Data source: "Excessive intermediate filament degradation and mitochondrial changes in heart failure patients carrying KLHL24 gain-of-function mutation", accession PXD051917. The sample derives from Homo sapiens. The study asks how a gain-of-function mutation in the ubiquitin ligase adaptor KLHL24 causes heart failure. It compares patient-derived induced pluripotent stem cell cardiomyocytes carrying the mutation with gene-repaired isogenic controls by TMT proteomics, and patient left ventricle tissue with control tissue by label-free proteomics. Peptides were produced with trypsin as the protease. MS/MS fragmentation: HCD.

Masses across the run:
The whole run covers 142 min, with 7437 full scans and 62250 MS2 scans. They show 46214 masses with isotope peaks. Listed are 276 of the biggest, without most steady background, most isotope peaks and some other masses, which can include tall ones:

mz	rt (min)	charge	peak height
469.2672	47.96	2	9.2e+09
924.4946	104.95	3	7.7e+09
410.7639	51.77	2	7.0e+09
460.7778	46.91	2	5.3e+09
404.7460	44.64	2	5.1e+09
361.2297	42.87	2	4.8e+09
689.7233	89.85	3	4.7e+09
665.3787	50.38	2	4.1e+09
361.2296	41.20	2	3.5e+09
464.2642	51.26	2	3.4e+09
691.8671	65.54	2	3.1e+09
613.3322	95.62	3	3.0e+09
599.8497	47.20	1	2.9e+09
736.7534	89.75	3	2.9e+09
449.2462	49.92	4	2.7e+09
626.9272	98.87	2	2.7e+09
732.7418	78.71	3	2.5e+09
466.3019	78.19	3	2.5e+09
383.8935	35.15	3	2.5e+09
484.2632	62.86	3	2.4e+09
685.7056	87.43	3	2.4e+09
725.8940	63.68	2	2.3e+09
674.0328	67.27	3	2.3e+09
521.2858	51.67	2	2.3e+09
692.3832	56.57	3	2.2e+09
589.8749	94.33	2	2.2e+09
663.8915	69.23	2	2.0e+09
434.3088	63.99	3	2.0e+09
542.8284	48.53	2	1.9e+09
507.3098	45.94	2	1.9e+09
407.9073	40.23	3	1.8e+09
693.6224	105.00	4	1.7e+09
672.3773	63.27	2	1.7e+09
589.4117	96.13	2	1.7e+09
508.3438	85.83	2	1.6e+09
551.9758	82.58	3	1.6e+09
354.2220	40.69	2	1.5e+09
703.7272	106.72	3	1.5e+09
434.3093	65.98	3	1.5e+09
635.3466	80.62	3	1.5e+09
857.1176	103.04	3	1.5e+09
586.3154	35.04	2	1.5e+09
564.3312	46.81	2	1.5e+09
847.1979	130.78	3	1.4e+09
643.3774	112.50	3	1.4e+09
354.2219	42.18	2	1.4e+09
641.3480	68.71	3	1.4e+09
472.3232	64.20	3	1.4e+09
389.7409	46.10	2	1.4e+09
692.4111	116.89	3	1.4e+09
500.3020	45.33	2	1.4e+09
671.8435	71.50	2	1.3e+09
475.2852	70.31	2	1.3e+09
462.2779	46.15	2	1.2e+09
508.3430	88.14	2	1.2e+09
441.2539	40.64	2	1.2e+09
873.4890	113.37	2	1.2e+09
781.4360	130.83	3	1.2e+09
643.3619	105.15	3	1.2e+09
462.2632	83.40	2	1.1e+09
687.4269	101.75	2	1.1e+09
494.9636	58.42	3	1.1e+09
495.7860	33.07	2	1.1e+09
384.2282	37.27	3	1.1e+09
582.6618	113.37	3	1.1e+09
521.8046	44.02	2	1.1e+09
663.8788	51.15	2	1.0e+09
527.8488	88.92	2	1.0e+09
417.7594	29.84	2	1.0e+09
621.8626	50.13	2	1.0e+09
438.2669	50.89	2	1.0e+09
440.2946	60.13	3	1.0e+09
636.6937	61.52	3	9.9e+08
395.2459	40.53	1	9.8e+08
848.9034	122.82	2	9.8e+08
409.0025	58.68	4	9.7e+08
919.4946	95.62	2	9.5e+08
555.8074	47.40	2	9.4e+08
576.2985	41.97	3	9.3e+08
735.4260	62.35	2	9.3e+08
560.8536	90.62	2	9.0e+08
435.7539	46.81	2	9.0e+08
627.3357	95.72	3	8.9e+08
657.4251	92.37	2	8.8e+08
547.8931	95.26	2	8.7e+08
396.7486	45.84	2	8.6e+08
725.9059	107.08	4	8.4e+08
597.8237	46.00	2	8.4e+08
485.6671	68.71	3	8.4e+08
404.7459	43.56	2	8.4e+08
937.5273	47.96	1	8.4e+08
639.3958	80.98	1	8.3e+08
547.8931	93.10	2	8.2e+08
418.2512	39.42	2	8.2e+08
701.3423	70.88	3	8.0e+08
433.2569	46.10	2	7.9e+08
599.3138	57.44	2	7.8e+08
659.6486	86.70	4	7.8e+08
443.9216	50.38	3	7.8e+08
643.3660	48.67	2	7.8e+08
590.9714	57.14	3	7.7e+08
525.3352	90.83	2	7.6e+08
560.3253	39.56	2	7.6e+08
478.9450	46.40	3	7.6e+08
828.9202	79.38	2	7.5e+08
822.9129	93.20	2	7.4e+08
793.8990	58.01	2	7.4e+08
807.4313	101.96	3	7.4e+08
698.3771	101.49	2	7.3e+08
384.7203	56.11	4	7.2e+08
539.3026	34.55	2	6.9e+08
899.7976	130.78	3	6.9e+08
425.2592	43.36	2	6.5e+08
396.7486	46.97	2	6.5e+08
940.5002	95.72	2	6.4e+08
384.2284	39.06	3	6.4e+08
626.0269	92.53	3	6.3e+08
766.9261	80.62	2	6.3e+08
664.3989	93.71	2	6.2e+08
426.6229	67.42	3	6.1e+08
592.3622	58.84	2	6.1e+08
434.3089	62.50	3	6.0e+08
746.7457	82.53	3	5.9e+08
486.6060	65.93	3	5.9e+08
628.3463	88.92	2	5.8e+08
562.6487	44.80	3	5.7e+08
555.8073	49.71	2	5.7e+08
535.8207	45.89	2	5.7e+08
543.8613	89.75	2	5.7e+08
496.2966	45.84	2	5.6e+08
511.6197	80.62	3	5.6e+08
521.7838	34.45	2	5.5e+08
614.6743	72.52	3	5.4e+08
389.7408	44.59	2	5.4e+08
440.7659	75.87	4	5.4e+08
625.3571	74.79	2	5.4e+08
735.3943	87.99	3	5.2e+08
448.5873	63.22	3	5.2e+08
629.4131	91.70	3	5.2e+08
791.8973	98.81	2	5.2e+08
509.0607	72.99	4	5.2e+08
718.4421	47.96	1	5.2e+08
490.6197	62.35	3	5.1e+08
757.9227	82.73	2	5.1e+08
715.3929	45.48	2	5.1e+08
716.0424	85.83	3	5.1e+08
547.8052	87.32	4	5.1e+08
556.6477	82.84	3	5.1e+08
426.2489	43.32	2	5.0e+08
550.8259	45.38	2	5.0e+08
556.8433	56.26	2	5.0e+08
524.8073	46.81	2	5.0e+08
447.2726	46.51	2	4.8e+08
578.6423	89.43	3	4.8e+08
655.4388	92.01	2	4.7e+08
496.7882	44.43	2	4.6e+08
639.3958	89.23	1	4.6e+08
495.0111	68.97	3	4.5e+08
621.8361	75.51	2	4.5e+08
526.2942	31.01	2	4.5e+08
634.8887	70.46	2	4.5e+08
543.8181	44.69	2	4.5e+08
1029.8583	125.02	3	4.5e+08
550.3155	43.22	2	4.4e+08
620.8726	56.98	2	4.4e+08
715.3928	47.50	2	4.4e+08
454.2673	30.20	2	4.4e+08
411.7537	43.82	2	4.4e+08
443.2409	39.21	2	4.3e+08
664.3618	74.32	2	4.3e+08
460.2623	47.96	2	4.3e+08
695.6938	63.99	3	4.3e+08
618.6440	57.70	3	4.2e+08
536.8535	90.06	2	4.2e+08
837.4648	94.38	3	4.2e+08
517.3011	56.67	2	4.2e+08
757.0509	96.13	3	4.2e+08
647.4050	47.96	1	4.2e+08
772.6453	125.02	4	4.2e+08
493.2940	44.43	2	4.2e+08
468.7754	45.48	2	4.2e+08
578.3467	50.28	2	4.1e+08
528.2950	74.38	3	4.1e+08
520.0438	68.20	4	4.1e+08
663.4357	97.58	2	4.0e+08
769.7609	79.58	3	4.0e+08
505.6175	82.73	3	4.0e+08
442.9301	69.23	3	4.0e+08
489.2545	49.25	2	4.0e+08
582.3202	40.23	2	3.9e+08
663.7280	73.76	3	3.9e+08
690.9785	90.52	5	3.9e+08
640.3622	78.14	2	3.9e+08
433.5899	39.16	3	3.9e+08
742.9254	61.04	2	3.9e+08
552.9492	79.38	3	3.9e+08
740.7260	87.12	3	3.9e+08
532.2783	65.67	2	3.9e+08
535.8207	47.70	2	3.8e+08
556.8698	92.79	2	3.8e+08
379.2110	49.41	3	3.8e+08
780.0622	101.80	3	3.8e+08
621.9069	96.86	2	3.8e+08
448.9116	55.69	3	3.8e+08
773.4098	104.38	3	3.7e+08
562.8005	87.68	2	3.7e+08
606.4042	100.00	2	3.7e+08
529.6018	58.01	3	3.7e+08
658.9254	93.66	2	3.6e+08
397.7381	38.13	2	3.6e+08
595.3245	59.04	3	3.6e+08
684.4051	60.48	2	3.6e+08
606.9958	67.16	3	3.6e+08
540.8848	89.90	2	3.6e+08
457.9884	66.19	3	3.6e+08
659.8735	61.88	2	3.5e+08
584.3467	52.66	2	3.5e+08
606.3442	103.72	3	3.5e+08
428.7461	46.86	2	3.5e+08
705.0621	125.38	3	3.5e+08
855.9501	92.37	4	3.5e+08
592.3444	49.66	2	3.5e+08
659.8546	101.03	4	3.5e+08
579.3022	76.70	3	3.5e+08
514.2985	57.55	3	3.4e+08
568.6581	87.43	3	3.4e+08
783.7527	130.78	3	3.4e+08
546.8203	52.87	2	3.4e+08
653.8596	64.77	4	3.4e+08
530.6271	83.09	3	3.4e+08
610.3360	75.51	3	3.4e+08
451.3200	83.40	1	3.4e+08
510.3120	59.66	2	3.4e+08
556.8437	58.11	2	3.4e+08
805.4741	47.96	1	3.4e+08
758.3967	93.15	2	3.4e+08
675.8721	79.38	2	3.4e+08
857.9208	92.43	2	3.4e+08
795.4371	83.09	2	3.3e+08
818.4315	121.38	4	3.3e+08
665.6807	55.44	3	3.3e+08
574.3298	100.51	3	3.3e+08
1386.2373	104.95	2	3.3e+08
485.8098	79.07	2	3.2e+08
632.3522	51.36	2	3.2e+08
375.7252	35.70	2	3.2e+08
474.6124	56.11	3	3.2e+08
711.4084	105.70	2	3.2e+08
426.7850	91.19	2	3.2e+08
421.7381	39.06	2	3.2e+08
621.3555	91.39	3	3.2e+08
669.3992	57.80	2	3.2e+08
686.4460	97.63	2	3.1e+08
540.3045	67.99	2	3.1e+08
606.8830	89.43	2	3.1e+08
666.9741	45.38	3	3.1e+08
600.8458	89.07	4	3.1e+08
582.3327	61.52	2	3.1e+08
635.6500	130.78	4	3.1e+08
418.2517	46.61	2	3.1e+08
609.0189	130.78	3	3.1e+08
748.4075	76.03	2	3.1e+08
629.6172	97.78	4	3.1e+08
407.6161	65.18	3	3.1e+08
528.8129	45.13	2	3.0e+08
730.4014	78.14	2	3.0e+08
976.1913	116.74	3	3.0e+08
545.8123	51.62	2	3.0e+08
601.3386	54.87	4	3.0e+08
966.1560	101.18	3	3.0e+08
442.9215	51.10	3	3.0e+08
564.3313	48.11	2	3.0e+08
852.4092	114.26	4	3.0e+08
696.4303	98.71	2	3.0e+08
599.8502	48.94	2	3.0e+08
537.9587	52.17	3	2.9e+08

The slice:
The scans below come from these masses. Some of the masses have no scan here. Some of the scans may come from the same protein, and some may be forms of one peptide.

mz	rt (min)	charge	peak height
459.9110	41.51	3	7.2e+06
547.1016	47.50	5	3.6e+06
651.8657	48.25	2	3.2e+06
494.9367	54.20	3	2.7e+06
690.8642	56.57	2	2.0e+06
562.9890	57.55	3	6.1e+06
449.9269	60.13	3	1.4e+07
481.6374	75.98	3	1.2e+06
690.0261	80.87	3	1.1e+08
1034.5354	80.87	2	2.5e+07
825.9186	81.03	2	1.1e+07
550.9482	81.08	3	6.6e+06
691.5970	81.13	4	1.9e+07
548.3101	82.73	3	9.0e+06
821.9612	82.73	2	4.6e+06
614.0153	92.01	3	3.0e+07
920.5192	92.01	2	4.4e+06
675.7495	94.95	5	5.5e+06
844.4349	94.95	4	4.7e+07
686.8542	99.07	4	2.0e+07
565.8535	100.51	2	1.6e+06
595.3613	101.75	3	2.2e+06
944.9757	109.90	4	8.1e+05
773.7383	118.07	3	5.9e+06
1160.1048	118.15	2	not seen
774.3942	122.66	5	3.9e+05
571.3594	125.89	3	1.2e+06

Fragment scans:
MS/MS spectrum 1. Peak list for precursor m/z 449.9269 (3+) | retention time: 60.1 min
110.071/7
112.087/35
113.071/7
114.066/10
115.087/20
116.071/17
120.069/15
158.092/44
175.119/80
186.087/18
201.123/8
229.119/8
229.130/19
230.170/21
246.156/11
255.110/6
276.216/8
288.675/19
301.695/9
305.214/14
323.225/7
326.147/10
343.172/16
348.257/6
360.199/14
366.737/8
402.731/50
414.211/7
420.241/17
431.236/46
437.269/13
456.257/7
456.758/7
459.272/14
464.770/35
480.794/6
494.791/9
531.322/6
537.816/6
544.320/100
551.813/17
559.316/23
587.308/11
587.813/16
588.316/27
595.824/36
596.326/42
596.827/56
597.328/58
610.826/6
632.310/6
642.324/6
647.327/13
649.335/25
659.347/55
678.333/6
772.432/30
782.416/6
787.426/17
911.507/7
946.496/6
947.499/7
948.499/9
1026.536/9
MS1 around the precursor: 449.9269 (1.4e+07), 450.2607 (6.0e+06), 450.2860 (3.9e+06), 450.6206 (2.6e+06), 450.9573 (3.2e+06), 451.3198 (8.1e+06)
Best candidate: [+304.2071]-DRIDIANAR
P(correct): 99%
Other contenders: nothing close
Annotated peaks: 175.119 is y1 | 246.156 is y2 | 360.199 is y3 | 431.236 is y4 | 544.320 is y5 | 659.347 is y6 | 772.432 is y7 | 464.770 is y8++ | 420.241 is b1 | 288.675 is b2++ | 402.731 is b4++ | 459.272 is b5++ | 494.791 is b6++ | 551.813 is b7++ | 158.092 is y1-NH3 | 229.130 is y2-NH3 | 343.172 is y3-NH3 | 414.211 is y4-NH3 | 642.324 is y6-NH3 | 911.507 is y8-NH3 | 456.257 is y8-NH3++ | 559.316 is b2-NH3 | 787.426 is b4-NH3 | 186.087 is int. AN | 201.123 is int. ID-CO | 229.119 is int. ID | 112.087 is imm(R-NH3) | 305.214 is tag ion | 456.758 is y8-NH3++ isotope

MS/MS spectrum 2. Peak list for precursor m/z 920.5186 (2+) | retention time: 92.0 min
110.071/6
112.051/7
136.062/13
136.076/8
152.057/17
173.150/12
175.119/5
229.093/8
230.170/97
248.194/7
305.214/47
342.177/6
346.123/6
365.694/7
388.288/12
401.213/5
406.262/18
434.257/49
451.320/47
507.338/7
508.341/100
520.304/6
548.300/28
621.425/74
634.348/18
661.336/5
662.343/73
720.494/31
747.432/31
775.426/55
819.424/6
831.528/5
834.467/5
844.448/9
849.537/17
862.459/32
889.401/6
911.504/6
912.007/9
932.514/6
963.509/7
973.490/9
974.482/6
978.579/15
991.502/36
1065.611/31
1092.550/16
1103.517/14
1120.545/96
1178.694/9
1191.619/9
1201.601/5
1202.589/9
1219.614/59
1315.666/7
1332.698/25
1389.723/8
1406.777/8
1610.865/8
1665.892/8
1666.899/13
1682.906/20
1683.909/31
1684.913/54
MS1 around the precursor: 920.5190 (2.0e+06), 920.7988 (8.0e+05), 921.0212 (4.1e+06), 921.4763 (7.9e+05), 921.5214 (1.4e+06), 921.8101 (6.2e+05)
Best candidate: [+304.2071]-ENNLSEEVLGK[+304.2071]
P(correct): 99%
Other contenders: nothing close
Annotated peaks: 451.320 is y1 | 508.341 is y2 | 621.425 is y3 | 720.494 is y4 | 849.537 is y5 | 978.579 is y6 | 1065.611 is y7 | 1178.694 is y8 | 1406.777 is y10 | 434.257 is b1 | 548.300 is b2 | 662.343 is b3 | 775.426 is b4 | 862.459 is b5 | 991.502 is b6 | 1120.545 is b7 | 1219.614 is b8 | 1332.698 is b9 | 1389.723 is b10 | 831.528 is y5-H2O | 844.448 is b5-H2O | 973.490 is b6-H2O | 974.482 is b6-NH3 | 1103.517 is b7-NH3 | 1201.601 is b8-H2O | 1202.589 is b8-NH3 | 1315.666 is b9-NH3 | 406.262 is a1 | 520.304 is a2 | 634.348 is a3 | 747.432 is a4 | 834.467 is a5 | 963.509 is a6 | 1092.550 is a7 | 1191.619 is a8 | 912.007 is parent-NH3++ | 229.093 is int. NN | 342.177 is int. NNL | 346.123 is int. SEE | 305.214 is tag ion

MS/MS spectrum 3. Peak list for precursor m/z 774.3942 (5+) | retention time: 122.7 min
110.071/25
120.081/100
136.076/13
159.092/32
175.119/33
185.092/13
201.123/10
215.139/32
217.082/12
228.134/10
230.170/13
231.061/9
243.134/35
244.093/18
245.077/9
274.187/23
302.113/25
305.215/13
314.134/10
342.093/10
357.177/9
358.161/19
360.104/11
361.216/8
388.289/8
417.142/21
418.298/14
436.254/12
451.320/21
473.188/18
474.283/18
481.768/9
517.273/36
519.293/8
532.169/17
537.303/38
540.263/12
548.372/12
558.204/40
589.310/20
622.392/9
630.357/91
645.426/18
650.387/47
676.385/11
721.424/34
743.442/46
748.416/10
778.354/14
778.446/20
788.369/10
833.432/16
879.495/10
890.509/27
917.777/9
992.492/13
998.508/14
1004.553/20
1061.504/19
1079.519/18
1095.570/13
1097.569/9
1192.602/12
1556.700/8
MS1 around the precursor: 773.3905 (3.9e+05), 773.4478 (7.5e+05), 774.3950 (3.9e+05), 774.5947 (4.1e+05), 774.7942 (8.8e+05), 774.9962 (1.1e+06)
Best candidate: [+304.2071]-MTIAGTTDTPTDVTHHPIPSEEDINFILNEVR
P(correct): 99%
Other contenders: nothing close
Annotated peaks: 175.119 is y1 | 274.187 is y2 | 517.273 is y4 | 630.357 is y5 | 743.442 is y6 | 890.509 is y7 | 1004.553 is y8 | 436.254 is b1 | 537.303 is b2 | 650.387 is b3 | 721.424 is b4 | 778.446 is b5 | 879.495 is b6 | 1095.570 is b8 | 992.492 is b16++ | 1097.569 is b18++ | 917.777 is b23+++ | 519.293 is b2-H2O | 622.392 is a3 | 185.092 is int. PS | 201.123 is int. VT | 215.139 is int. TI | 217.082 is int. TD | 228.134 is int. IN | 244.093 is int. NE | 245.077 is int. ED | 314.134 is int. DTP | 357.177 is int. LNE | 358.161 is int. EDI | 558.204 is int. PSEED | 110.071 is imm(H) | 120.081 is imm(F) | 305.215 is tag ion

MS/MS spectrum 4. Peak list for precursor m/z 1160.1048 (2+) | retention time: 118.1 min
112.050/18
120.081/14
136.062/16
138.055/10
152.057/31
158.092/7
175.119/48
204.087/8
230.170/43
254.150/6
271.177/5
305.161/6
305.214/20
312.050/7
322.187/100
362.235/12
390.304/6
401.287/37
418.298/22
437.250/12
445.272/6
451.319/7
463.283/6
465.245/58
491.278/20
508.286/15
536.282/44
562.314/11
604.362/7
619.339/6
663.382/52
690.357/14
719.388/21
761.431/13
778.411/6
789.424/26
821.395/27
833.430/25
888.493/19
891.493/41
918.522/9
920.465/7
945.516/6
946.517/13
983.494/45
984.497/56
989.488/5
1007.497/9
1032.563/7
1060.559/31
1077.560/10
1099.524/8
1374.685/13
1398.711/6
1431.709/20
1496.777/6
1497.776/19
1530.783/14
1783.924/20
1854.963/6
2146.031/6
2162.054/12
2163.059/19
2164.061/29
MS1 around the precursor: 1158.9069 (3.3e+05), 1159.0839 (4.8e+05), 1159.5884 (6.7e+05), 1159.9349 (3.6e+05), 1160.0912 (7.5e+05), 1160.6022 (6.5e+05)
Best candidate: [+304.2071]-C[+57.0215]APGVVGPAEADIDFDIIR
P(correct): 99%
Other contenders: nothing close
Annotated peaks: 175.119 is y1 | 401.287 is y3 | 663.382 is y5 | 778.411 is y6 | 891.493 is y7 | 1077.560 is y9 | 1374.685 is y12 | 1431.709 is y13 | 1530.783 is y14 | 1783.924 is y17 | 1854.963 is y18 | 465.245 is b1 | 536.282 is b2 | 690.357 is b4 | 789.424 is b5 | 888.493 is b6 | 945.516 is b7 | 158.092 is y1-NH3 | 271.177 is y2-NH3 | 989.488 is y8-NH3 | 437.250 is a1 | 508.286 is a2 | 761.431 is a5 | 254.150 is int. PGV | 120.081 is imm(F) | 305.214 is tag ion

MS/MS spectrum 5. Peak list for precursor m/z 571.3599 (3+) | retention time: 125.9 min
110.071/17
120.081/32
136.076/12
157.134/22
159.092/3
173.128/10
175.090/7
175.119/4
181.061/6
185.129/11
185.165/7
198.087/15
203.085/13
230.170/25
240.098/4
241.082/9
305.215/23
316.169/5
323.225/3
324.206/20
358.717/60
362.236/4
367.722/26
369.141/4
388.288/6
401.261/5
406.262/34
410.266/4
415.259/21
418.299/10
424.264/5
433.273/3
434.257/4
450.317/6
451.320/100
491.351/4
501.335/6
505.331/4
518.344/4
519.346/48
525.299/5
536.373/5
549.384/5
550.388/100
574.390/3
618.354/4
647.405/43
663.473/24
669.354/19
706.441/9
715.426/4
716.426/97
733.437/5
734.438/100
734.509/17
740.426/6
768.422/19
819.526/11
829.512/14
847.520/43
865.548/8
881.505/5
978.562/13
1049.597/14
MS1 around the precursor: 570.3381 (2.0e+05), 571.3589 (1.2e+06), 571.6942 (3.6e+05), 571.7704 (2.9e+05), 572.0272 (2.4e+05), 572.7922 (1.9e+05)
Best candidate: unidentified

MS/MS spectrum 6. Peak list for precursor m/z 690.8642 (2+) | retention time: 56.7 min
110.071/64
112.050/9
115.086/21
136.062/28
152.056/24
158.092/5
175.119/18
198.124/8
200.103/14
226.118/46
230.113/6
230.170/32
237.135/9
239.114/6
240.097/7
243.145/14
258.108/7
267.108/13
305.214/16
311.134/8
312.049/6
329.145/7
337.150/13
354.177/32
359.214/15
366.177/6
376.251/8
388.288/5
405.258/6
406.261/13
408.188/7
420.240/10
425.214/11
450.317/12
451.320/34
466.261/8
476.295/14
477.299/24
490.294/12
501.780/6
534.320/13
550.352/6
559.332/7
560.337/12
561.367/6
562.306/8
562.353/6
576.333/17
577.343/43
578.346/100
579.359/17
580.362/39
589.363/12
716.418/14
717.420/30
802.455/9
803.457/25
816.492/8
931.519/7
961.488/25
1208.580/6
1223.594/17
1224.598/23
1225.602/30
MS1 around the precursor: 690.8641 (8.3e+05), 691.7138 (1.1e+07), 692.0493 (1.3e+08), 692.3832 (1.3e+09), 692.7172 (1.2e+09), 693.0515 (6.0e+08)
Best candidate: [+304.2071]-DQVTAGAMQR
P(correct): 60%
Other contenders: nothing close
Annotated peaks: 175.119 is y1 | 961.488 is y9 | 420.240 is b1 | 158.092 is y1-NH3 | 305.214 is tag ion

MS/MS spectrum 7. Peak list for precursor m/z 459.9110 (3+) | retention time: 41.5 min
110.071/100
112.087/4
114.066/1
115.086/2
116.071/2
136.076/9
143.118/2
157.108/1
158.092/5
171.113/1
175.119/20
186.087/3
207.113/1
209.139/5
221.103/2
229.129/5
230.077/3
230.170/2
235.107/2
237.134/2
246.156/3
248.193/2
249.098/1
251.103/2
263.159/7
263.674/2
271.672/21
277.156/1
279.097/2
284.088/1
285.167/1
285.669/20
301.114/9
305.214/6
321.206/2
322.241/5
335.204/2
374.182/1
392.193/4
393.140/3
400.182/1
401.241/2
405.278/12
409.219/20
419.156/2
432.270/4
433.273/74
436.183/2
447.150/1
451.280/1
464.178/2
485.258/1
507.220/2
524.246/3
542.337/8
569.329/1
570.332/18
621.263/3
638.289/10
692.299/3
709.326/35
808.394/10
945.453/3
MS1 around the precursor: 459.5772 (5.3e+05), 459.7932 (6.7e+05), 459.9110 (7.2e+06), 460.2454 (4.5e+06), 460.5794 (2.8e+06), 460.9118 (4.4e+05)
Best candidate: [+304.2071]-QHVANDYAR
P(correct): 99%
Other contenders: nothing close
Annotated peaks: 175.119 is y1 | 246.156 is y2 | 409.219 is y3 | 524.246 is y4 | 638.289 is y5 | 709.326 is y6 | 808.394 is y7 | 945.453 is y8 | 433.273 is b1 | 570.332 is b2 | 285.669 is b2++ | 335.204 is b3++ | 485.258 is b6++ | 157.108 is y1-H2O | 158.092 is y1-NH3 | 229.129 is y2-NH3 | 392.193 is y3-NH3 | 507.220 is y4-NH3 | 621.263 is y5-NH3 | 692.299 is y6-NH3 | 277.156 is b2-NH3++ | 405.278 is a1 | 542.337 is a2 | 143.118 is int. VA-CO | 171.113 is int. VA | 186.087 is int. AN | 207.113 is int. YA-CO | 209.139 is int. HV-CO | 230.077 is int. ND | 235.107 is int. YA | 237.134 is int. HV | 251.103 is int. DY-CO | 279.097 is int. DY | 301.114 is int. AND | 393.140 is int. NDY | 400.182 is int. VAND | 464.178 is int. ANDY | 110.071 is imm(H) | 112.087 is imm(R-NH3) | 136.076 is imm(Y) | 305.214 is tag ion

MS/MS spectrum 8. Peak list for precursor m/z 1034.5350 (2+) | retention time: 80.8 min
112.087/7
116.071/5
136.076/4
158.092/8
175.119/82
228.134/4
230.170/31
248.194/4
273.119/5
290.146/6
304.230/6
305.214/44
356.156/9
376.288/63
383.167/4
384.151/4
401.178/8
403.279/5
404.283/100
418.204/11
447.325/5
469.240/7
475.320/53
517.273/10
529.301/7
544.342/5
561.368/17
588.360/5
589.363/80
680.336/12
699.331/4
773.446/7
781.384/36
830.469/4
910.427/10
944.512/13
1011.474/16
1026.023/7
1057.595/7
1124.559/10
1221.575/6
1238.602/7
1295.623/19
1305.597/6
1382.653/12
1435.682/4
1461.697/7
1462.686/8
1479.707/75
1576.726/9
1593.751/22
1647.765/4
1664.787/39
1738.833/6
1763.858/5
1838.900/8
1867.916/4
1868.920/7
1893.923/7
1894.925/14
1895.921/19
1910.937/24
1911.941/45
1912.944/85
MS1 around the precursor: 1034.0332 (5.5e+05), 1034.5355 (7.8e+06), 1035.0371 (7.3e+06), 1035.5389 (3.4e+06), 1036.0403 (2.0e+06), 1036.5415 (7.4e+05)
Best candidate: [+304.2071]-VANPSGNLTETYVQDR
P(correct): 99%
Other contenders: nothing close
Annotated peaks: 175.119 is y1 | 290.146 is y2 | 418.204 is y3 | 517.273 is y4 | 680.336 is y5 | 781.384 is y6 | 910.427 is y7 | 1011.474 is y8 | 1124.559 is y9 | 1238.602 is y10 | 1295.623 is y11 | 1382.653 is y12 | 1479.707 is y13 | 1593.751 is y14 | 1664.787 is y15 | 404.283 is b1 | 475.320 is b2 | 589.363 is b3 | 773.446 is b5 | 830.469 is b6 | 944.512 is b7 | 1057.595 is b8 | 158.092 is y1-NH3 | 273.119 is y2-NH3 | 401.178 is y3-NH3 | 1221.575 is y10-NH3 | 1461.697 is y13-H2O | 1462.686 is y13-NH3 | 1576.726 is y14-NH3 | 1647.765 is y15-NH3 | 376.288 is a1 | 447.325 is a2 | 561.368 is a3 | 1026.023 is parent-NH3++ | 228.134 is int. NL | 356.156 is int. NPSG | 469.240 is int. PSGNL | 112.087 is imm(R-NH3) | 136.076 is imm(Y) | 305.214 is tag ion

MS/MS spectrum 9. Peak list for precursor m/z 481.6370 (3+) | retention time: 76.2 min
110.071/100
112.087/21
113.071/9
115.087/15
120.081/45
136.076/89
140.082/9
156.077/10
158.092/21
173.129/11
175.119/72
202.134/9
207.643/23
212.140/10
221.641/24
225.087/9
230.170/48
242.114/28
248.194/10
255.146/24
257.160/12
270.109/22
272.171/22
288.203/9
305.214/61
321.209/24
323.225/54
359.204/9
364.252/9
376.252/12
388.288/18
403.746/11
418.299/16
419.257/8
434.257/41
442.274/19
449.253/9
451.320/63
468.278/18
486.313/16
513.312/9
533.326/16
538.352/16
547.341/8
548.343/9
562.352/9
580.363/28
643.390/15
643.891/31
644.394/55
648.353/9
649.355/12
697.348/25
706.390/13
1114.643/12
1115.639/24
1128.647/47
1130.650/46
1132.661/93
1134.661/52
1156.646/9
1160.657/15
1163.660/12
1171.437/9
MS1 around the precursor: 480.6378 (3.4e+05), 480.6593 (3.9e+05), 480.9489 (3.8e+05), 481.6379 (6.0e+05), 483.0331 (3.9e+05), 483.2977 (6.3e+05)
Best candidate: [+304.2071]-K[+304.2071]SFLSPR
P(correct): 90%
Other contenders: nothing close
Annotated peaks: 175.119 is y1 | 272.171 is y2 | 359.204 is y3 | 706.390 is y6 | 486.313 is b3++ | 158.092 is y1-NH3 | 255.146 is y2-NH3 | 112.087 is imm(R-NH3) | 120.081 is imm(F) | 305.214 is tag ion

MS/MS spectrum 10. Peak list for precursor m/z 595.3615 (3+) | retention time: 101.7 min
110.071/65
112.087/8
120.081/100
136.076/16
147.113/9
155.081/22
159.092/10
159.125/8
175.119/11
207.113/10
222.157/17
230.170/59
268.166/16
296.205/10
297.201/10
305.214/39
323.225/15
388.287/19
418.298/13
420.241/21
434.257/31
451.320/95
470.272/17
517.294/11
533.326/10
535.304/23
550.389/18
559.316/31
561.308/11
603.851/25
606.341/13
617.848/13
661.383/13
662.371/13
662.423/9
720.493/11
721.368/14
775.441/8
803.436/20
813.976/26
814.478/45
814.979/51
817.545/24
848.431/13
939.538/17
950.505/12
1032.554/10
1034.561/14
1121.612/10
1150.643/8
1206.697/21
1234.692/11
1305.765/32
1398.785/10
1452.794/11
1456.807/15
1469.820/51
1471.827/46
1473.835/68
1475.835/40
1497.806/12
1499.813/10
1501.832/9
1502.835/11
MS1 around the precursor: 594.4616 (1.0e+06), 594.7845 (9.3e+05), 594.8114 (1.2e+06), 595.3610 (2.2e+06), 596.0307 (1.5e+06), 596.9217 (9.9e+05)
Best candidate: [+304.2071]-DRPFFPGLVK[+304.2071]
P(correct): 99%
Other contenders: nothing close
Annotated peaks: 451.320 is y1 | 550.389 is y2 | 720.493 is y4 | 817.545 is y5 | 420.241 is b1 | 1121.612 is b7 | 561.308 is b7++ | 1234.692 is b8 | 617.848 is b8++ | 559.316 is b2-NH3 | 803.436 is b4-NH3 | 950.505 is b5-NH3 | 1206.697 is a8 | 268.166 is int. PGL | 112.087 is imm(R-NH3) | 120.081 is imm(F) | 305.214 is tag ion

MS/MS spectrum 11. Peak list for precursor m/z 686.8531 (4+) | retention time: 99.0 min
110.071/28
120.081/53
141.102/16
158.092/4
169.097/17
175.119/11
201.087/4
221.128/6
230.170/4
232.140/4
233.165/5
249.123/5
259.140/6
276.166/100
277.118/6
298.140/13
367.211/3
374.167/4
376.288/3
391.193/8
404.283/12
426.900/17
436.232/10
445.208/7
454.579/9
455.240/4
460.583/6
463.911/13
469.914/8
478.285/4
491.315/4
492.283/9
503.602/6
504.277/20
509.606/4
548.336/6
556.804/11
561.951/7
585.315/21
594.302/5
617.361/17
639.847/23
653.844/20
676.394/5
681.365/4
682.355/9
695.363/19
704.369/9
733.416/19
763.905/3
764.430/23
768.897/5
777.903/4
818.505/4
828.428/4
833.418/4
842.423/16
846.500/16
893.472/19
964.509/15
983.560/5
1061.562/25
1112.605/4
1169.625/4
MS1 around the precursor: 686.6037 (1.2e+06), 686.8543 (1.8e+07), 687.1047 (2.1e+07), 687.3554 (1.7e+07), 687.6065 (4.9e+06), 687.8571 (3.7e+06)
Best candidate: [+304.2071]-VSGQGLHEGHTFEPAEFIIDTR
P(correct): 99%
Other contenders: nothing close
Annotated peaks: 175.119 is y1 | 276.166 is y2 | 391.193 is y3 | 504.277 is y4 | 617.361 is y5 | 764.430 is y6 | 893.472 is y7 | 964.509 is y8 | 1061.562 is y9 | 404.283 is b1 | 491.315 is b2 | 548.336 is b3 | 676.394 is b4 | 733.416 is b5 | 846.500 is b6 | 983.560 is b7 | 492.283 is b7++ | 1112.605 is b8 | 556.804 is b8++ | 1169.625 is b9 | 585.315 is b9++ | 653.844 is b10++ | 436.232 is b10+++ | 704.369 is b11++ | 469.914 is b11+++ | 777.903 is b12++ | 842.423 is b13++ | 561.951 is b13+++ | 594.302 is b14+++ | 158.092 is y1-NH3 | 259.140 is y2-NH3 | 374.167 is y3-NH3 | 695.363 is b11-H2O++ | 768.897 is b12-H2O++ | 833.418 is b13-H2O++ | 376.288 is a1 | 818.505 is a6 | 682.355 is parent-H2O++++ | 141.102 is int. PA-CO | 169.097 is int. PA | 201.087 is int. AE | 221.128 is int. TF-CO | 249.123 is int. TF | 277.118 is int. FE | 298.140 is int. EPA | 445.208 is int. FEPA | 110.071 is imm(H) | 120.081 is imm(F)

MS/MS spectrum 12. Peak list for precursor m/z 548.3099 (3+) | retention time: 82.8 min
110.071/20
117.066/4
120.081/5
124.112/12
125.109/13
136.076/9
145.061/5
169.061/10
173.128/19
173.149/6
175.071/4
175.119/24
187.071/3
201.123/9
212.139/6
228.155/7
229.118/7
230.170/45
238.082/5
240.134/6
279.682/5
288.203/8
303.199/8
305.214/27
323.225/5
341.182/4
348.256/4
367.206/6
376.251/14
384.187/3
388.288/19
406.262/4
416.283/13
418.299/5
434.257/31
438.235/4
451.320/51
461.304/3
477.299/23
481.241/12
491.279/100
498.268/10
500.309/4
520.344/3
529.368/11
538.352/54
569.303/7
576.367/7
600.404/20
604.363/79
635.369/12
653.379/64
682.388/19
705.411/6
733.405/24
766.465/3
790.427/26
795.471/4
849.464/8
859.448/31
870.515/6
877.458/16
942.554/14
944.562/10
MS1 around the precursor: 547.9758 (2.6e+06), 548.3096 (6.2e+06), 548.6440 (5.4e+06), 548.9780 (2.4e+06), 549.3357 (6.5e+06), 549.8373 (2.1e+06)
Best candidate: [+304.2071]-ADLEGSLDSK[+304.2071]
P(correct): 99%
Other contenders: nothing close
Annotated peaks: 451.320 is y1 | 538.352 is y2 | 653.379 is y3 | 766.465 is y4 | 376.251 is b1 | 491.279 is b2 | 604.363 is b3 | 733.405 is b4 | 790.427 is b5 | 877.458 is b6 | 520.344 is y2-H2O | 635.369 is y3-H2O | 859.448 is b6-H2O | 348.256 is a1 | 576.367 is a3 | 705.411 is a4 | 849.464 is a6 | 117.066 is int. GS-CO | 145.061 is int. GS | 169.061 is int. EG-H2O | 173.128 is int. SL-CO | 187.071 is int. EG | 201.123 is int. SL | 229.118 is int. DL | 305.214 is tag ion

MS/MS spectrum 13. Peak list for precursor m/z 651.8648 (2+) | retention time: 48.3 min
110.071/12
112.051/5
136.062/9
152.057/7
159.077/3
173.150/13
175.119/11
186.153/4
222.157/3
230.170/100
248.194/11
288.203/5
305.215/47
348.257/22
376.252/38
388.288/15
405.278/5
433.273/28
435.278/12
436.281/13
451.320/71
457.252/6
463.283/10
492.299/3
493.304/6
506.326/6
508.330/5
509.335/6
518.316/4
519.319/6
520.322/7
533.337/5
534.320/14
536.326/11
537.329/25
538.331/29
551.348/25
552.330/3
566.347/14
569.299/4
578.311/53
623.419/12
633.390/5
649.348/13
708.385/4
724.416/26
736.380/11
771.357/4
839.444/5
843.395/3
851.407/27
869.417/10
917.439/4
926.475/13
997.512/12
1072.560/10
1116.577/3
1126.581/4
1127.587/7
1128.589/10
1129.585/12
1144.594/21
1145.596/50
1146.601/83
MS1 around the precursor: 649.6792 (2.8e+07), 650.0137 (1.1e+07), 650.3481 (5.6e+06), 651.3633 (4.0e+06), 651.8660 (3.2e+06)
Best candidate: [+304.2071]-ASDASDK[+304.2071] via the M+1 peak
P(correct): 99%
Other contenders: nothing close
Annotated peaks: 451.320 is y1 | 566.347 is y2 | 724.416 is y4 | 839.444 is y5 | 926.475 is y6 | 376.252 is b1 | 463.283 is b2 | 578.311 is b3 | 649.348 is b4 | 736.380 is b5 | 851.407 is b6 | 348.257 is a1 | 708.385 is a5 | 305.215 is tag ion

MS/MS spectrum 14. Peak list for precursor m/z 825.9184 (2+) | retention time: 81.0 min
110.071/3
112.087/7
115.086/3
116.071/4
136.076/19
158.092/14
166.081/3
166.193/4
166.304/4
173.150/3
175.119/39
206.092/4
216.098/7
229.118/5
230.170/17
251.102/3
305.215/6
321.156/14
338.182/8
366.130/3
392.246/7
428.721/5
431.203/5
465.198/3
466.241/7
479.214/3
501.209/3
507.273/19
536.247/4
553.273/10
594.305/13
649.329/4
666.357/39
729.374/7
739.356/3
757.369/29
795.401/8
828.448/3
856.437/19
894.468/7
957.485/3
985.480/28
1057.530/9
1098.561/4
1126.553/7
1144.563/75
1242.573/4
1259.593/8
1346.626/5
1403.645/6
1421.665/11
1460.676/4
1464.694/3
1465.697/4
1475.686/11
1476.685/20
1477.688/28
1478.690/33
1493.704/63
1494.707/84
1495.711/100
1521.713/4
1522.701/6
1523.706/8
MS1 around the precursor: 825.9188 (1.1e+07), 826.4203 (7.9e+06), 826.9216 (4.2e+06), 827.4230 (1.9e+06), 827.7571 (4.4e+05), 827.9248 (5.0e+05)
Best candidate: [+304.2071]-SDSYVELSQYR
P(correct): 99%
Other contenders: nothing close
Annotated peaks: 175.119 is y1 | 338.182 is y2 | 466.241 is y3 | 553.273 is y4 | 666.357 is y5 | 795.401 is y6 | 894.468 is y7 | 1057.530 is y8 | 1144.563 is y9 | 1259.593 is y10 | 392.246 is b1 | 507.273 is b2 | 594.305 is b3 | 757.369 is b4 | 856.437 is b5 | 985.480 is b6 | 1098.561 is b7 | 158.092 is y1-NH3 | 321.156 is y2-NH3 | 536.247 is y4-NH3 | 649.329 is y5-NH3 | 1126.553 is y9-H2O | 1242.573 is y10-NH3 | 739.356 is b4-H2O | 729.374 is a4 | 828.448 is a5 | 957.485 is a6 | 216.098 is int. SQ | 229.118 is int. VE | 251.102 is int. SY | 366.130 is int. DSY | 465.198 is int. DSYV | 479.214 is int. SYVE | 112.087 is imm(R-NH3) | 136.076 is imm(Y) | 305.215 is tag ion

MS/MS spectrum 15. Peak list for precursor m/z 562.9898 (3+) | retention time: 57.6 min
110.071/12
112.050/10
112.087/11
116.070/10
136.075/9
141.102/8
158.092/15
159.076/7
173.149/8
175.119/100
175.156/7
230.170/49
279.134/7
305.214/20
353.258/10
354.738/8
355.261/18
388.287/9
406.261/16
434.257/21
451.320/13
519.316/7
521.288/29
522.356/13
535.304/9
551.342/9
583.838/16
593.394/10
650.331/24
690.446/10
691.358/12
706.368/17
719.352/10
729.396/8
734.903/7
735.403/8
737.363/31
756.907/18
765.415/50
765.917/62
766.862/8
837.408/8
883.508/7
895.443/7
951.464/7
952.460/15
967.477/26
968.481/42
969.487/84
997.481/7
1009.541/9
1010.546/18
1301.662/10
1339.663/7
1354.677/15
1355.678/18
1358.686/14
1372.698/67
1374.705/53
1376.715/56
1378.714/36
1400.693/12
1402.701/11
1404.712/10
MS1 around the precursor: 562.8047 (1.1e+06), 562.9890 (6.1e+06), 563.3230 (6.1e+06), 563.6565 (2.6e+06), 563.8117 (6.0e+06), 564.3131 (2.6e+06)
Best candidate: [+304.2071]-TDESIETK[+304.2071]R
P(correct): 99%
Other contenders: nothing close
Annotated peaks: 175.119 is y1 | 354.738 is y3++ | 519.316 is y6++ | 583.838 is y7++ | 406.261 is b1 | 521.288 is b2 | 650.331 is b3 | 737.363 is b4 | 158.092 is y1-NH3 | 719.352 is b4-H2O | 112.087 is imm(R-NH3) | 305.214 is tag ion

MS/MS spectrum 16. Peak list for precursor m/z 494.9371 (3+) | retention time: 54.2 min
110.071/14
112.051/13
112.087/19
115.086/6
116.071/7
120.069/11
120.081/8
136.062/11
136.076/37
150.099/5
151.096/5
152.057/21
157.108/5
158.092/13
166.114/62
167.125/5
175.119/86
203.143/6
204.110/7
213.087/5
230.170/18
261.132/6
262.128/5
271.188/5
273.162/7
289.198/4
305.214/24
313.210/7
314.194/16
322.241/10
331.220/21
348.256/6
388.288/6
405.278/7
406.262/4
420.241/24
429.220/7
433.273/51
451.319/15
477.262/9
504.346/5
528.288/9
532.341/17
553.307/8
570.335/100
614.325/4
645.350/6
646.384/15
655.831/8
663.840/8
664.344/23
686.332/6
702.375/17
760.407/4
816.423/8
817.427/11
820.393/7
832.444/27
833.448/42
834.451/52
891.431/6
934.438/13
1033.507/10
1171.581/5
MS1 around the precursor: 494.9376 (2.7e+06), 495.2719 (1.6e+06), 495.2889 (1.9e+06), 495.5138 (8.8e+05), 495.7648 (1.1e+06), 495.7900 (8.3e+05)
Best candidate: [+304.2071]-QVNYEVDRR
P(correct): 99%
Other contenders: nothing close
Annotated peaks: 175.119 is y1 | 331.220 is y2 | 166.114 is y2++ | 273.162 is y4++ | 433.273 is b1 | 532.341 is b2 | 646.384 is b3 | 157.108 is y1-H2O | 158.092 is y1-NH3 | 313.210 is y2-H2O | 314.194 is y2-NH3 | 429.220 is y3-NH3 | 528.288 is y4-NH3 | 820.393 is y6-NH3 | 934.438 is y7-NH3 | 1033.507 is y8-NH3 | 405.278 is a1 | 504.346 is a2 | 112.087 is imm(R-NH3) | 136.076 is imm(Y) | 305.214 is tag ion

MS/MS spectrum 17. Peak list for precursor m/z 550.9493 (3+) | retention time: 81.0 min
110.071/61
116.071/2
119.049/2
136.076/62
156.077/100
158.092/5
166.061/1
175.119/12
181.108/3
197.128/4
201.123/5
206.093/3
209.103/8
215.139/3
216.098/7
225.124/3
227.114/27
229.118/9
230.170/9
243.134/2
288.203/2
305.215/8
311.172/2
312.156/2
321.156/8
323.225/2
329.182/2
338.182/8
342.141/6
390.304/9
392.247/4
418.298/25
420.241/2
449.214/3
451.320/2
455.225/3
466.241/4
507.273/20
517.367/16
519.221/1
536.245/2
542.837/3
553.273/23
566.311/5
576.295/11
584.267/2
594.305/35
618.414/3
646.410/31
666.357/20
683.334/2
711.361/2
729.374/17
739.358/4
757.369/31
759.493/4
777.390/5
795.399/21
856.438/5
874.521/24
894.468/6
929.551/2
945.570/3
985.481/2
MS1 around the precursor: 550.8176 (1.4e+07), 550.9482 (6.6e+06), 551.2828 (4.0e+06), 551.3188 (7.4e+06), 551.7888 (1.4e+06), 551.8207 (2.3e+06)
Same neutral mass as scan 14, at another charge and at about the same time. Shared peaks include that scan's b6, y1, y2, y3, y4, y5, y6 and y7.
Best candidate: [+304.2071]-SDSYVELSQYR
P(correct): 99%
Other contenders: nothing close
Annotated peaks: 175.119 is y1 | 338.182 is y2 | 466.241 is y3 | 553.273 is y4 | 666.357 is y5 | 795.399 is y6 | 894.468 is y7 | 392.247 is b1 | 507.273 is b2 | 594.305 is b3 | 757.369 is b4 | 856.438 is b5 | 985.481 is b6 | 158.092 is y1-NH3 | 321.156 is y2-NH3 | 449.214 is y3-NH3 | 536.245 is y4-NH3 | 777.390 is y6-H2O | 576.295 is b3-H2O | 739.358 is b4-H2O | 566.311 is a3 | 729.374 is a4 | 201.123 is int. LS | 215.139 is int. EL-CO | 216.098 is int. SQ | 225.124 is int. EL-H2O | 229.118 is int. VE | 243.134 is int. EL | 311.172 is int. LSQ-H2O | 329.182 is int. LSQ | 136.076 is imm(Y) | 305.215 is tag ion

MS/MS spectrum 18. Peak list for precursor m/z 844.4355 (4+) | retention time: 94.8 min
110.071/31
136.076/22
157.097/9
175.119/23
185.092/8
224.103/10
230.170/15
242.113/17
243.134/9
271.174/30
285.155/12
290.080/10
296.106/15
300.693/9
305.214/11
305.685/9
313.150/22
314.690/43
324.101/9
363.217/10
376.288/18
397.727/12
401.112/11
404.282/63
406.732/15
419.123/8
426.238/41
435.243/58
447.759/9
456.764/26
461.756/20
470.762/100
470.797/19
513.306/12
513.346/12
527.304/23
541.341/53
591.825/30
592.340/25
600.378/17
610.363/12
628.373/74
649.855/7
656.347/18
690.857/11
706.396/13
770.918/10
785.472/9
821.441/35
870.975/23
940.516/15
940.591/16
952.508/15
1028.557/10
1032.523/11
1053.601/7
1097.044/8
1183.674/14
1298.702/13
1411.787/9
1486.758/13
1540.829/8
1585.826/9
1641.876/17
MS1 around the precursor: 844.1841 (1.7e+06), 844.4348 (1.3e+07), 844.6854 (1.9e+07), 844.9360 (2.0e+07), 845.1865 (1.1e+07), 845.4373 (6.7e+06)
Best candidate: [+304.2071]-VHSPSGALEEC[+57.0215]YVTEIDQDK[+304.2071]YAVR
P(correct): 99%
Other contenders: nothing close
Annotated peaks: 175.119 is y1 | 940.591 is y5 | 470.797 is y5++ | 1183.674 is y7 | 592.340 is y7++ | 1298.702 is y8 | 649.855 is y8++ | 1411.787 is y9 | 706.396 is y9++ | 1540.829 is y10 | 770.918 is y10++ | 1641.876 is y11 | 821.441 is y11++ | 870.975 is y12++ | 952.508 is y13++ | 1032.523 is y14++ | 1097.044 is y15++ | 404.282 is b1 | 541.341 is b2 | 271.174 is b2++ | 628.373 is b3 | 314.690 is b3++ | 363.217 is b4++ | 406.732 is b5++ | 435.243 is b6++ | 940.516 is b7 | 470.762 is b7++ | 1053.601 is b8 | 527.304 is b8++ | 591.825 is b9++ | 656.347 is b10++ | 610.363 is b3-H2O | 305.685 is b3-H2O++ | 397.727 is b5-H2O++ | 426.238 is b6-H2O++ | 461.756 is b7-H2O++ | 376.288 is a1 | 513.346 is a2 | 600.378 is a3 | 157.097 is int. SP-CO | 185.092 is int. SP | 224.103 is int. PSG-H2O | 242.113 is int. PSG | 243.134 is int. LE | 290.080 is int. EC[+57.0215] | 296.106 is int. C[+57.0215]Y-CO | 313.150 is int. PSGA | 324.101 is int. C[+57.0215]Y | 401.112 is int. EEC[+57.0215]-H2O | 419.123 is int. EEC[+57.0215] | 110.071 is imm(H) | 136.076 is imm(Y) | 305.214 is tag ion

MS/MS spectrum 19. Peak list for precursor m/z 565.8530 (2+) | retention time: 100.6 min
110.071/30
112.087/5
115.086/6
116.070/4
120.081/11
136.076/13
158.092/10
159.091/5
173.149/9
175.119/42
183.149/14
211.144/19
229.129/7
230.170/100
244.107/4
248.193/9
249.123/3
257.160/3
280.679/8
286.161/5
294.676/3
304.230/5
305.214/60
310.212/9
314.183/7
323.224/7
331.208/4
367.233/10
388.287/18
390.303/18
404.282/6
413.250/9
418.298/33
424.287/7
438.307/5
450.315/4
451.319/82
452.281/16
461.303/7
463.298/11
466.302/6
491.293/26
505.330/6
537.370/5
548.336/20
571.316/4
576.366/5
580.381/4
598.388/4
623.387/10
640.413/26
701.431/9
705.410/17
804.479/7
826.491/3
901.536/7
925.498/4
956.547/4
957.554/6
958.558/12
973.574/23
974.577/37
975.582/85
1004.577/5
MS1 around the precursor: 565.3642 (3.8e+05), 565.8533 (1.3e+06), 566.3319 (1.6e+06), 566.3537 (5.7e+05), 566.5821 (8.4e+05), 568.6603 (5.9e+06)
Best candidate: [+304.2071]-WPIVGVR
P(correct): 95%
Other contenders: nothing close
Annotated peaks: 175.119 is y1 | 331.208 is y3 | 640.413 is y6 | 491.293 is b1 | 701.431 is b3 | 158.092 is y1-NH3 | 257.160 is y2-NH3 | 314.183 is y3-NH3 | 413.250 is y4-NH3 | 623.387 is y6-NH3 | 463.298 is a1 | 112.087 is imm(R-NH3) | 159.091 is imm(W) | 305.214 is tag ion

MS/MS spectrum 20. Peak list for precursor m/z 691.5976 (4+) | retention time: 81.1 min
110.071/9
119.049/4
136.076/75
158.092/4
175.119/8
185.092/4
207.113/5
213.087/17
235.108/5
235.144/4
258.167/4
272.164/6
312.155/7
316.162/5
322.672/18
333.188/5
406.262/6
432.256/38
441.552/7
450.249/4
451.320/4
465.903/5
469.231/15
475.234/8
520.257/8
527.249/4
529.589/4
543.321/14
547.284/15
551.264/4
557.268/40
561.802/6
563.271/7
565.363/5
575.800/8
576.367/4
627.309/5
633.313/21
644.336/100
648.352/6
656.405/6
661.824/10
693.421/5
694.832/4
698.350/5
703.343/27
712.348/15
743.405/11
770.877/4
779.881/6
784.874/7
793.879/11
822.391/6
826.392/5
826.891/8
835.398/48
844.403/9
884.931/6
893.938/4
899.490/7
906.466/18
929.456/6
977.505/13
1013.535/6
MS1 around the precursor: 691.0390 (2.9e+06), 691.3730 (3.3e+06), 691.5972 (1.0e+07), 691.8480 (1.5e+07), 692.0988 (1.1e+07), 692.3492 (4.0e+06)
Best candidate: [+304.2071]-THIQDNHDGTYTVAYVPDVTGR
P(correct): 99%
Other contenders: nothing close
Annotated peaks: 175.119 is y1 | 333.188 is y3 | 432.256 is y4 | 547.284 is y5 | 644.336 is y6 | 322.672 is y6++ | 743.405 is y7 | 906.466 is y8 | 977.505 is y9 | 406.262 is b1 | 543.321 is b2 | 272.164 is b2++ | 656.405 is b3 | 899.490 is b5 | 450.249 is b5++ | 1013.535 is b6 | 575.800 is b7++ | 633.313 is b8++ | 661.824 is b9++ | 441.552 is b9+++ | 712.348 is b10++ | 475.234 is b10+++ | 793.879 is b11++ | 529.589 is b11+++ | 844.403 is b12++ | 563.271 is b12+++ | 893.938 is b13++ | 929.456 is b14++ | 158.092 is y1-NH3 | 316.162 is y3-NH3 | 627.309 is y6-NH3 | 703.343 is b10-H2O++ | 784.874 is b11-H2O++ | 835.398 is b12-H2O++ | 884.931 is b13-H2O++ | 185.092 is int. PD-CO | 207.113 is int. AY-CO | 213.087 is int. PD | 235.108 is int. AY | 312.155 is int. VPD | 110.071 is imm(H) | 136.076 is imm(Y)

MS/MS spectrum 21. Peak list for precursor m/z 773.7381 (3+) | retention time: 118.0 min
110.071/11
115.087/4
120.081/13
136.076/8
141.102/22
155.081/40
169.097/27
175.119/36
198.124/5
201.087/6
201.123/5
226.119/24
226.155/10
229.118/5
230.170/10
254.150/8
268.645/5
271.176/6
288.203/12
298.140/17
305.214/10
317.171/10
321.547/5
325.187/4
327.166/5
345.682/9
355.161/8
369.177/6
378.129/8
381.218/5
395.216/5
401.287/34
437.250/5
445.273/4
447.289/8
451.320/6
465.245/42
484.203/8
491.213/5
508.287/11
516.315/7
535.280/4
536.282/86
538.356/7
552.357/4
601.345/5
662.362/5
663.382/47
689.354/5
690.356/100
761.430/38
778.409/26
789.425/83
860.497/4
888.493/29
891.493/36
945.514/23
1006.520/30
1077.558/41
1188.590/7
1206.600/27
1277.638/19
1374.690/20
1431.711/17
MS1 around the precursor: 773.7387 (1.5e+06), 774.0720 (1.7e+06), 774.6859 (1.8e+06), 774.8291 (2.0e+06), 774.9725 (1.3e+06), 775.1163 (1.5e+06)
The same neutral mass as scan 4, at another charge and at about the same time. Recurring here: that scan's y1, y3, y5, y6, y7, y9, y12 and y13.
Best candidate: [+304.2071]-C[+57.0215]APGVVGPAEADIDFDIIR
P(correct): 99%
Other contenders: nothing close
Annotated peaks: 175.119 is y1 | 288.203 is y2 | 401.287 is y3 | 516.315 is y4 | 663.382 is y5 | 778.409 is y6 | 891.493 is y7 | 1006.520 is y8 | 1077.558 is y9 | 1206.600 is y10 | 1277.638 is y11 | 1374.690 is y12 | 1431.711 is y13 | 465.245 is b1 | 536.282 is b2 | 690.356 is b4 | 789.425 is b5 | 888.493 is b6 | 945.514 is b7 | 271.176 is y2-NH3 | 1188.590 is y10-H2O | 437.250 is a1 | 508.287 is a2 | 662.362 is a4 | 761.430 is a5 | 860.497 is a6 | 141.102 is int. AP-CO | 155.081 is int. PG | 169.097 is int. AP | 201.087 is int. AE | 201.123 is int. DI-CO | 226.119 is int. APG | 229.118 is int. DI | 254.150 is int. PGV | 298.140 is int. PAE | 325.187 is int. APGV | 355.161 is int. GPAE | 369.177 is int. PAEA | 378.129 is int. DFD | 484.203 is int. PAEAD | 491.213 is int. DIDF | 120.081 is imm(F) | 305.214 is tag ion

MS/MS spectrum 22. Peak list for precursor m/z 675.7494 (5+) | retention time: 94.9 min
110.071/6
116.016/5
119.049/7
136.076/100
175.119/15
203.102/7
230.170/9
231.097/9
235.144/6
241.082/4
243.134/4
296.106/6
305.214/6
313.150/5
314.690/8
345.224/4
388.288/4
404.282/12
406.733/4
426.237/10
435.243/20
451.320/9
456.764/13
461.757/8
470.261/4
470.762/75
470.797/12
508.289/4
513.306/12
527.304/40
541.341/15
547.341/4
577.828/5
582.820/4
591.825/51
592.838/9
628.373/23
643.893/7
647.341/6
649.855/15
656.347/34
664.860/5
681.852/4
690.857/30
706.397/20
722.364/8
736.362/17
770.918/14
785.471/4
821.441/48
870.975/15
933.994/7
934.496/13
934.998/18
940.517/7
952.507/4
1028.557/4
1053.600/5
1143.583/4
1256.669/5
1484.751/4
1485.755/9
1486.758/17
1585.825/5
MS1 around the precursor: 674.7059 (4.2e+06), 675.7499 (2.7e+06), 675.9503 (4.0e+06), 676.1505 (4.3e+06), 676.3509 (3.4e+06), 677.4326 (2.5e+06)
The same neutral mass as scan 18, at another charge and at about the same time. The peaks in common include that scan's y1, y5++, y8++, y9++, y10++, y11++, y12++ and y13++.
Best candidate: [+304.2071]-VHSPSGALEEC[+57.0215]YVTEIDQDK[+304.2071]YAVR
P(correct): 99%
Other contenders: nothing close
Annotated peaks: 175.119 is y1 | 345.224 is y3 | 508.289 is y4 | 470.797 is y5++ | 649.855 is y8++ | 706.397 is y9++ | 770.918 is y10++ | 821.441 is y11++ | 870.975 is y12++ | 952.507 is y13++ | 404.282 is b1 | 541.341 is b2 | 628.373 is b3 | 314.690 is b3++ | 406.733 is b5++ | 435.243 is b6++ | 940.517 is b7 | 470.762 is b7++ | 1053.600 is b8 | 527.304 is b8++ | 591.825 is b9++ | 656.347 is b10++ | 736.362 is b11++ | 426.237 is b6-H2O++ | 461.757 is b7-H2O++ | 582.820 is b9-H2O++ | 647.341 is b10-H2O++ | 203.102 is int. TE-CO | 231.097 is int. TE | 243.134 is int. LE | 313.150 is int. PSGA | 110.071 is imm(H) | 136.076 is imm(Y) | 305.214 is tag ion

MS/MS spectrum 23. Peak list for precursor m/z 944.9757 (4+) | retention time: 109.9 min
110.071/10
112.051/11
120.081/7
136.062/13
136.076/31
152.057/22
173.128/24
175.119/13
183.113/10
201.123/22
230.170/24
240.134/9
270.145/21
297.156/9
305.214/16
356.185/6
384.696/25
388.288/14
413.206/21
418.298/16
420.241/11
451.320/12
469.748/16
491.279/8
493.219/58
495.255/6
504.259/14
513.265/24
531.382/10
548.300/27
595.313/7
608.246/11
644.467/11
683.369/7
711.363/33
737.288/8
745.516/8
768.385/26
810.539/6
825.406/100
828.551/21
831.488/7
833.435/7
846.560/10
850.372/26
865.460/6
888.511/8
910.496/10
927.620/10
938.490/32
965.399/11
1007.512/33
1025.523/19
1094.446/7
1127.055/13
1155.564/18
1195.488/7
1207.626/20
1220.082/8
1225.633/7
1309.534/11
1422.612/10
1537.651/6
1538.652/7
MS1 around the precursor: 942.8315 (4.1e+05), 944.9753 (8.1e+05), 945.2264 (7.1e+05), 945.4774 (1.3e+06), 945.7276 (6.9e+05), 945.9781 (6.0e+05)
Best candidate: [+304.2071]-DAGYGGLSLSIEGPSK[+304.2071]VDINTEDLEDGTC[+57.0215]R
P(correct): 99%
Other contenders: nothing close
Annotated peaks: 175.119 is y1 | 493.219 is y4 | 608.246 is y5 | 737.288 is y6 | 850.372 is y7 | 965.399 is y8 | 1094.446 is y9 | 1195.488 is y10 | 1309.534 is y11 | 1422.612 is y12 | 1537.651 is y13 | 1127.055 is y17++ | 1155.564 is y18++ | 1220.082 is y19++ | 420.241 is b1 | 491.279 is b2 | 548.300 is b3 | 711.363 is b4 | 768.385 is b5 | 825.406 is b6 | 938.490 is b7 | 1025.523 is b8 | 1225.633 is b10 | 1007.512 is b8-H2O | 1207.626 is b10-H2O | 683.369 is a4 | 910.496 is a7 | 173.128 is int. LS-CO | 183.113 is int. LS-H2O | 201.123 is int. LS | 831.488 is int. PSK[+304.2071]VD | 136.076 is imm(Y) | 305.214 is tag ion | 1538.652 is y13 isotope

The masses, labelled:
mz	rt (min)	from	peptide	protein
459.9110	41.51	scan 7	[+304.2071]-QHVANDYAR	MAN2B1
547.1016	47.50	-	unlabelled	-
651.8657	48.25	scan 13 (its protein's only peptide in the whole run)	[+304.2071]-ASDASDK[+304.2071] via the M+1 peak	DLGAP4 (rests on one peptide)
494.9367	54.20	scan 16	[+304.2071]-QVNYEVDRR	ACACA
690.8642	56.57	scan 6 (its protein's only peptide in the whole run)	[+304.2071]-DQVTAGAMQR (uncertain)	NTHL1, if the peptide is right (rests on one peptide)
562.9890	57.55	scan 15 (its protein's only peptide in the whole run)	[+304.2071]-TDESIETK[+304.2071]R	SDHAF2 (rests on one peptide)
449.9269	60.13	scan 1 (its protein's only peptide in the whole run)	[+304.2071]-DRIDIANAR	SNAP23 (rests on one peptide)
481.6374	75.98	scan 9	[+304.2071]-K[+304.2071]SFLSPR	LARS2
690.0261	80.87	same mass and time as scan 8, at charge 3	[+304.2071]-VANPSGNLTETYVQDR	FLNA
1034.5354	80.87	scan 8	[+304.2071]-VANPSGNLTETYVQDR	FLNA
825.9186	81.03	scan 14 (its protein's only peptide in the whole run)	[+304.2071]-SDSYVELSQYR	NCBP2 (rests on one peptide)
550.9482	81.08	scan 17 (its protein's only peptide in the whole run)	[+304.2071]-SDSYVELSQYR	NCBP2 (rests on one peptide)
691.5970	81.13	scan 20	[+304.2071]-THIQDNHDGTYTVAYVPDVTGR	FLNA
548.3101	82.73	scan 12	[+304.2071]-ADLEGSLDSK[+304.2071]	LARS2
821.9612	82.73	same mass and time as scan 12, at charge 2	[+304.2071]-ADLEGSLDSK[+304.2071]	LARS2
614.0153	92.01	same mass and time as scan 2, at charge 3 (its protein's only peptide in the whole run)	[+304.2071]-ENNLSEEVLGK[+304.2071]	DLGAP4 (rests on one peptide)
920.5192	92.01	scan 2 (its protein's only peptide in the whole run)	[+304.2071]-ENNLSEEVLGK[+304.2071]	DLGAP4 (rests on one peptide)
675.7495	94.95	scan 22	[+304.2071]-VHSPSGALEEC[+57.0215]YVTEIDQDK[+304.2071]YAVR	FLNA
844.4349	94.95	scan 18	[+304.2071]-VHSPSGALEEC[+57.0215]YVTEIDQDK[+304.2071]YAVR	FLNA
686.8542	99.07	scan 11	[+304.2071]-VSGQGLHEGHTFEPAEFIIDTR	FLNA
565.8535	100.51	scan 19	[+304.2071]-WPIVGVR	GPD2
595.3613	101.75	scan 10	[+304.2071]-DRPFFPGLVK[+304.2071]	NME2 (or a close relative)
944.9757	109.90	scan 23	[+304.2071]-DAGYGGLSLSIEGPSK[+304.2071]VDINTEDLEDGTC[+57.0215]R	FLNA
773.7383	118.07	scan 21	[+304.2071]-C[+57.0215]APGVVGPAEADIDFDIIR	FLNA
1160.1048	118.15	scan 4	[+304.2071]-C[+57.0215]APGVVGPAEADIDFDIIR	FLNA
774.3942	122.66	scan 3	[+304.2071]-MTIAGTTDTPTDVTHHPIPSEEDINFILNEVR	GPD2
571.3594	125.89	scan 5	unlabelled	-

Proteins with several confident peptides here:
- Scans 2 and 13: 2 peptides of Disks large-associated protein 4 (DLGAP4, Q9Y2H0). These scans cover residues 831-841 and 945-951 of its 992 residues.
- Scans 3 and 19: 2 peptides of Glycerol-3-phosphate dehydrogenase, mitochondrial (GPD2, P43304). These scans cover residues 349-380 and 519-525 of its 727 residues.
- Scans 4, 8, 11, 18, 20, 21, 22 and 23: 6 peptides of Filamin-A (FLNA, P21333). These scans cover residues 810-828, 1297-1312, 1594-1615, 2052-2103 and 2368-2391 of its 2647 residues.
- Scans 9 and 12: 2 peptides of Leucine--tRNA ligase, mitochondrial (LARS2, Q15031). These scans cover residues 364-373 and 887-893 of its 903 residues.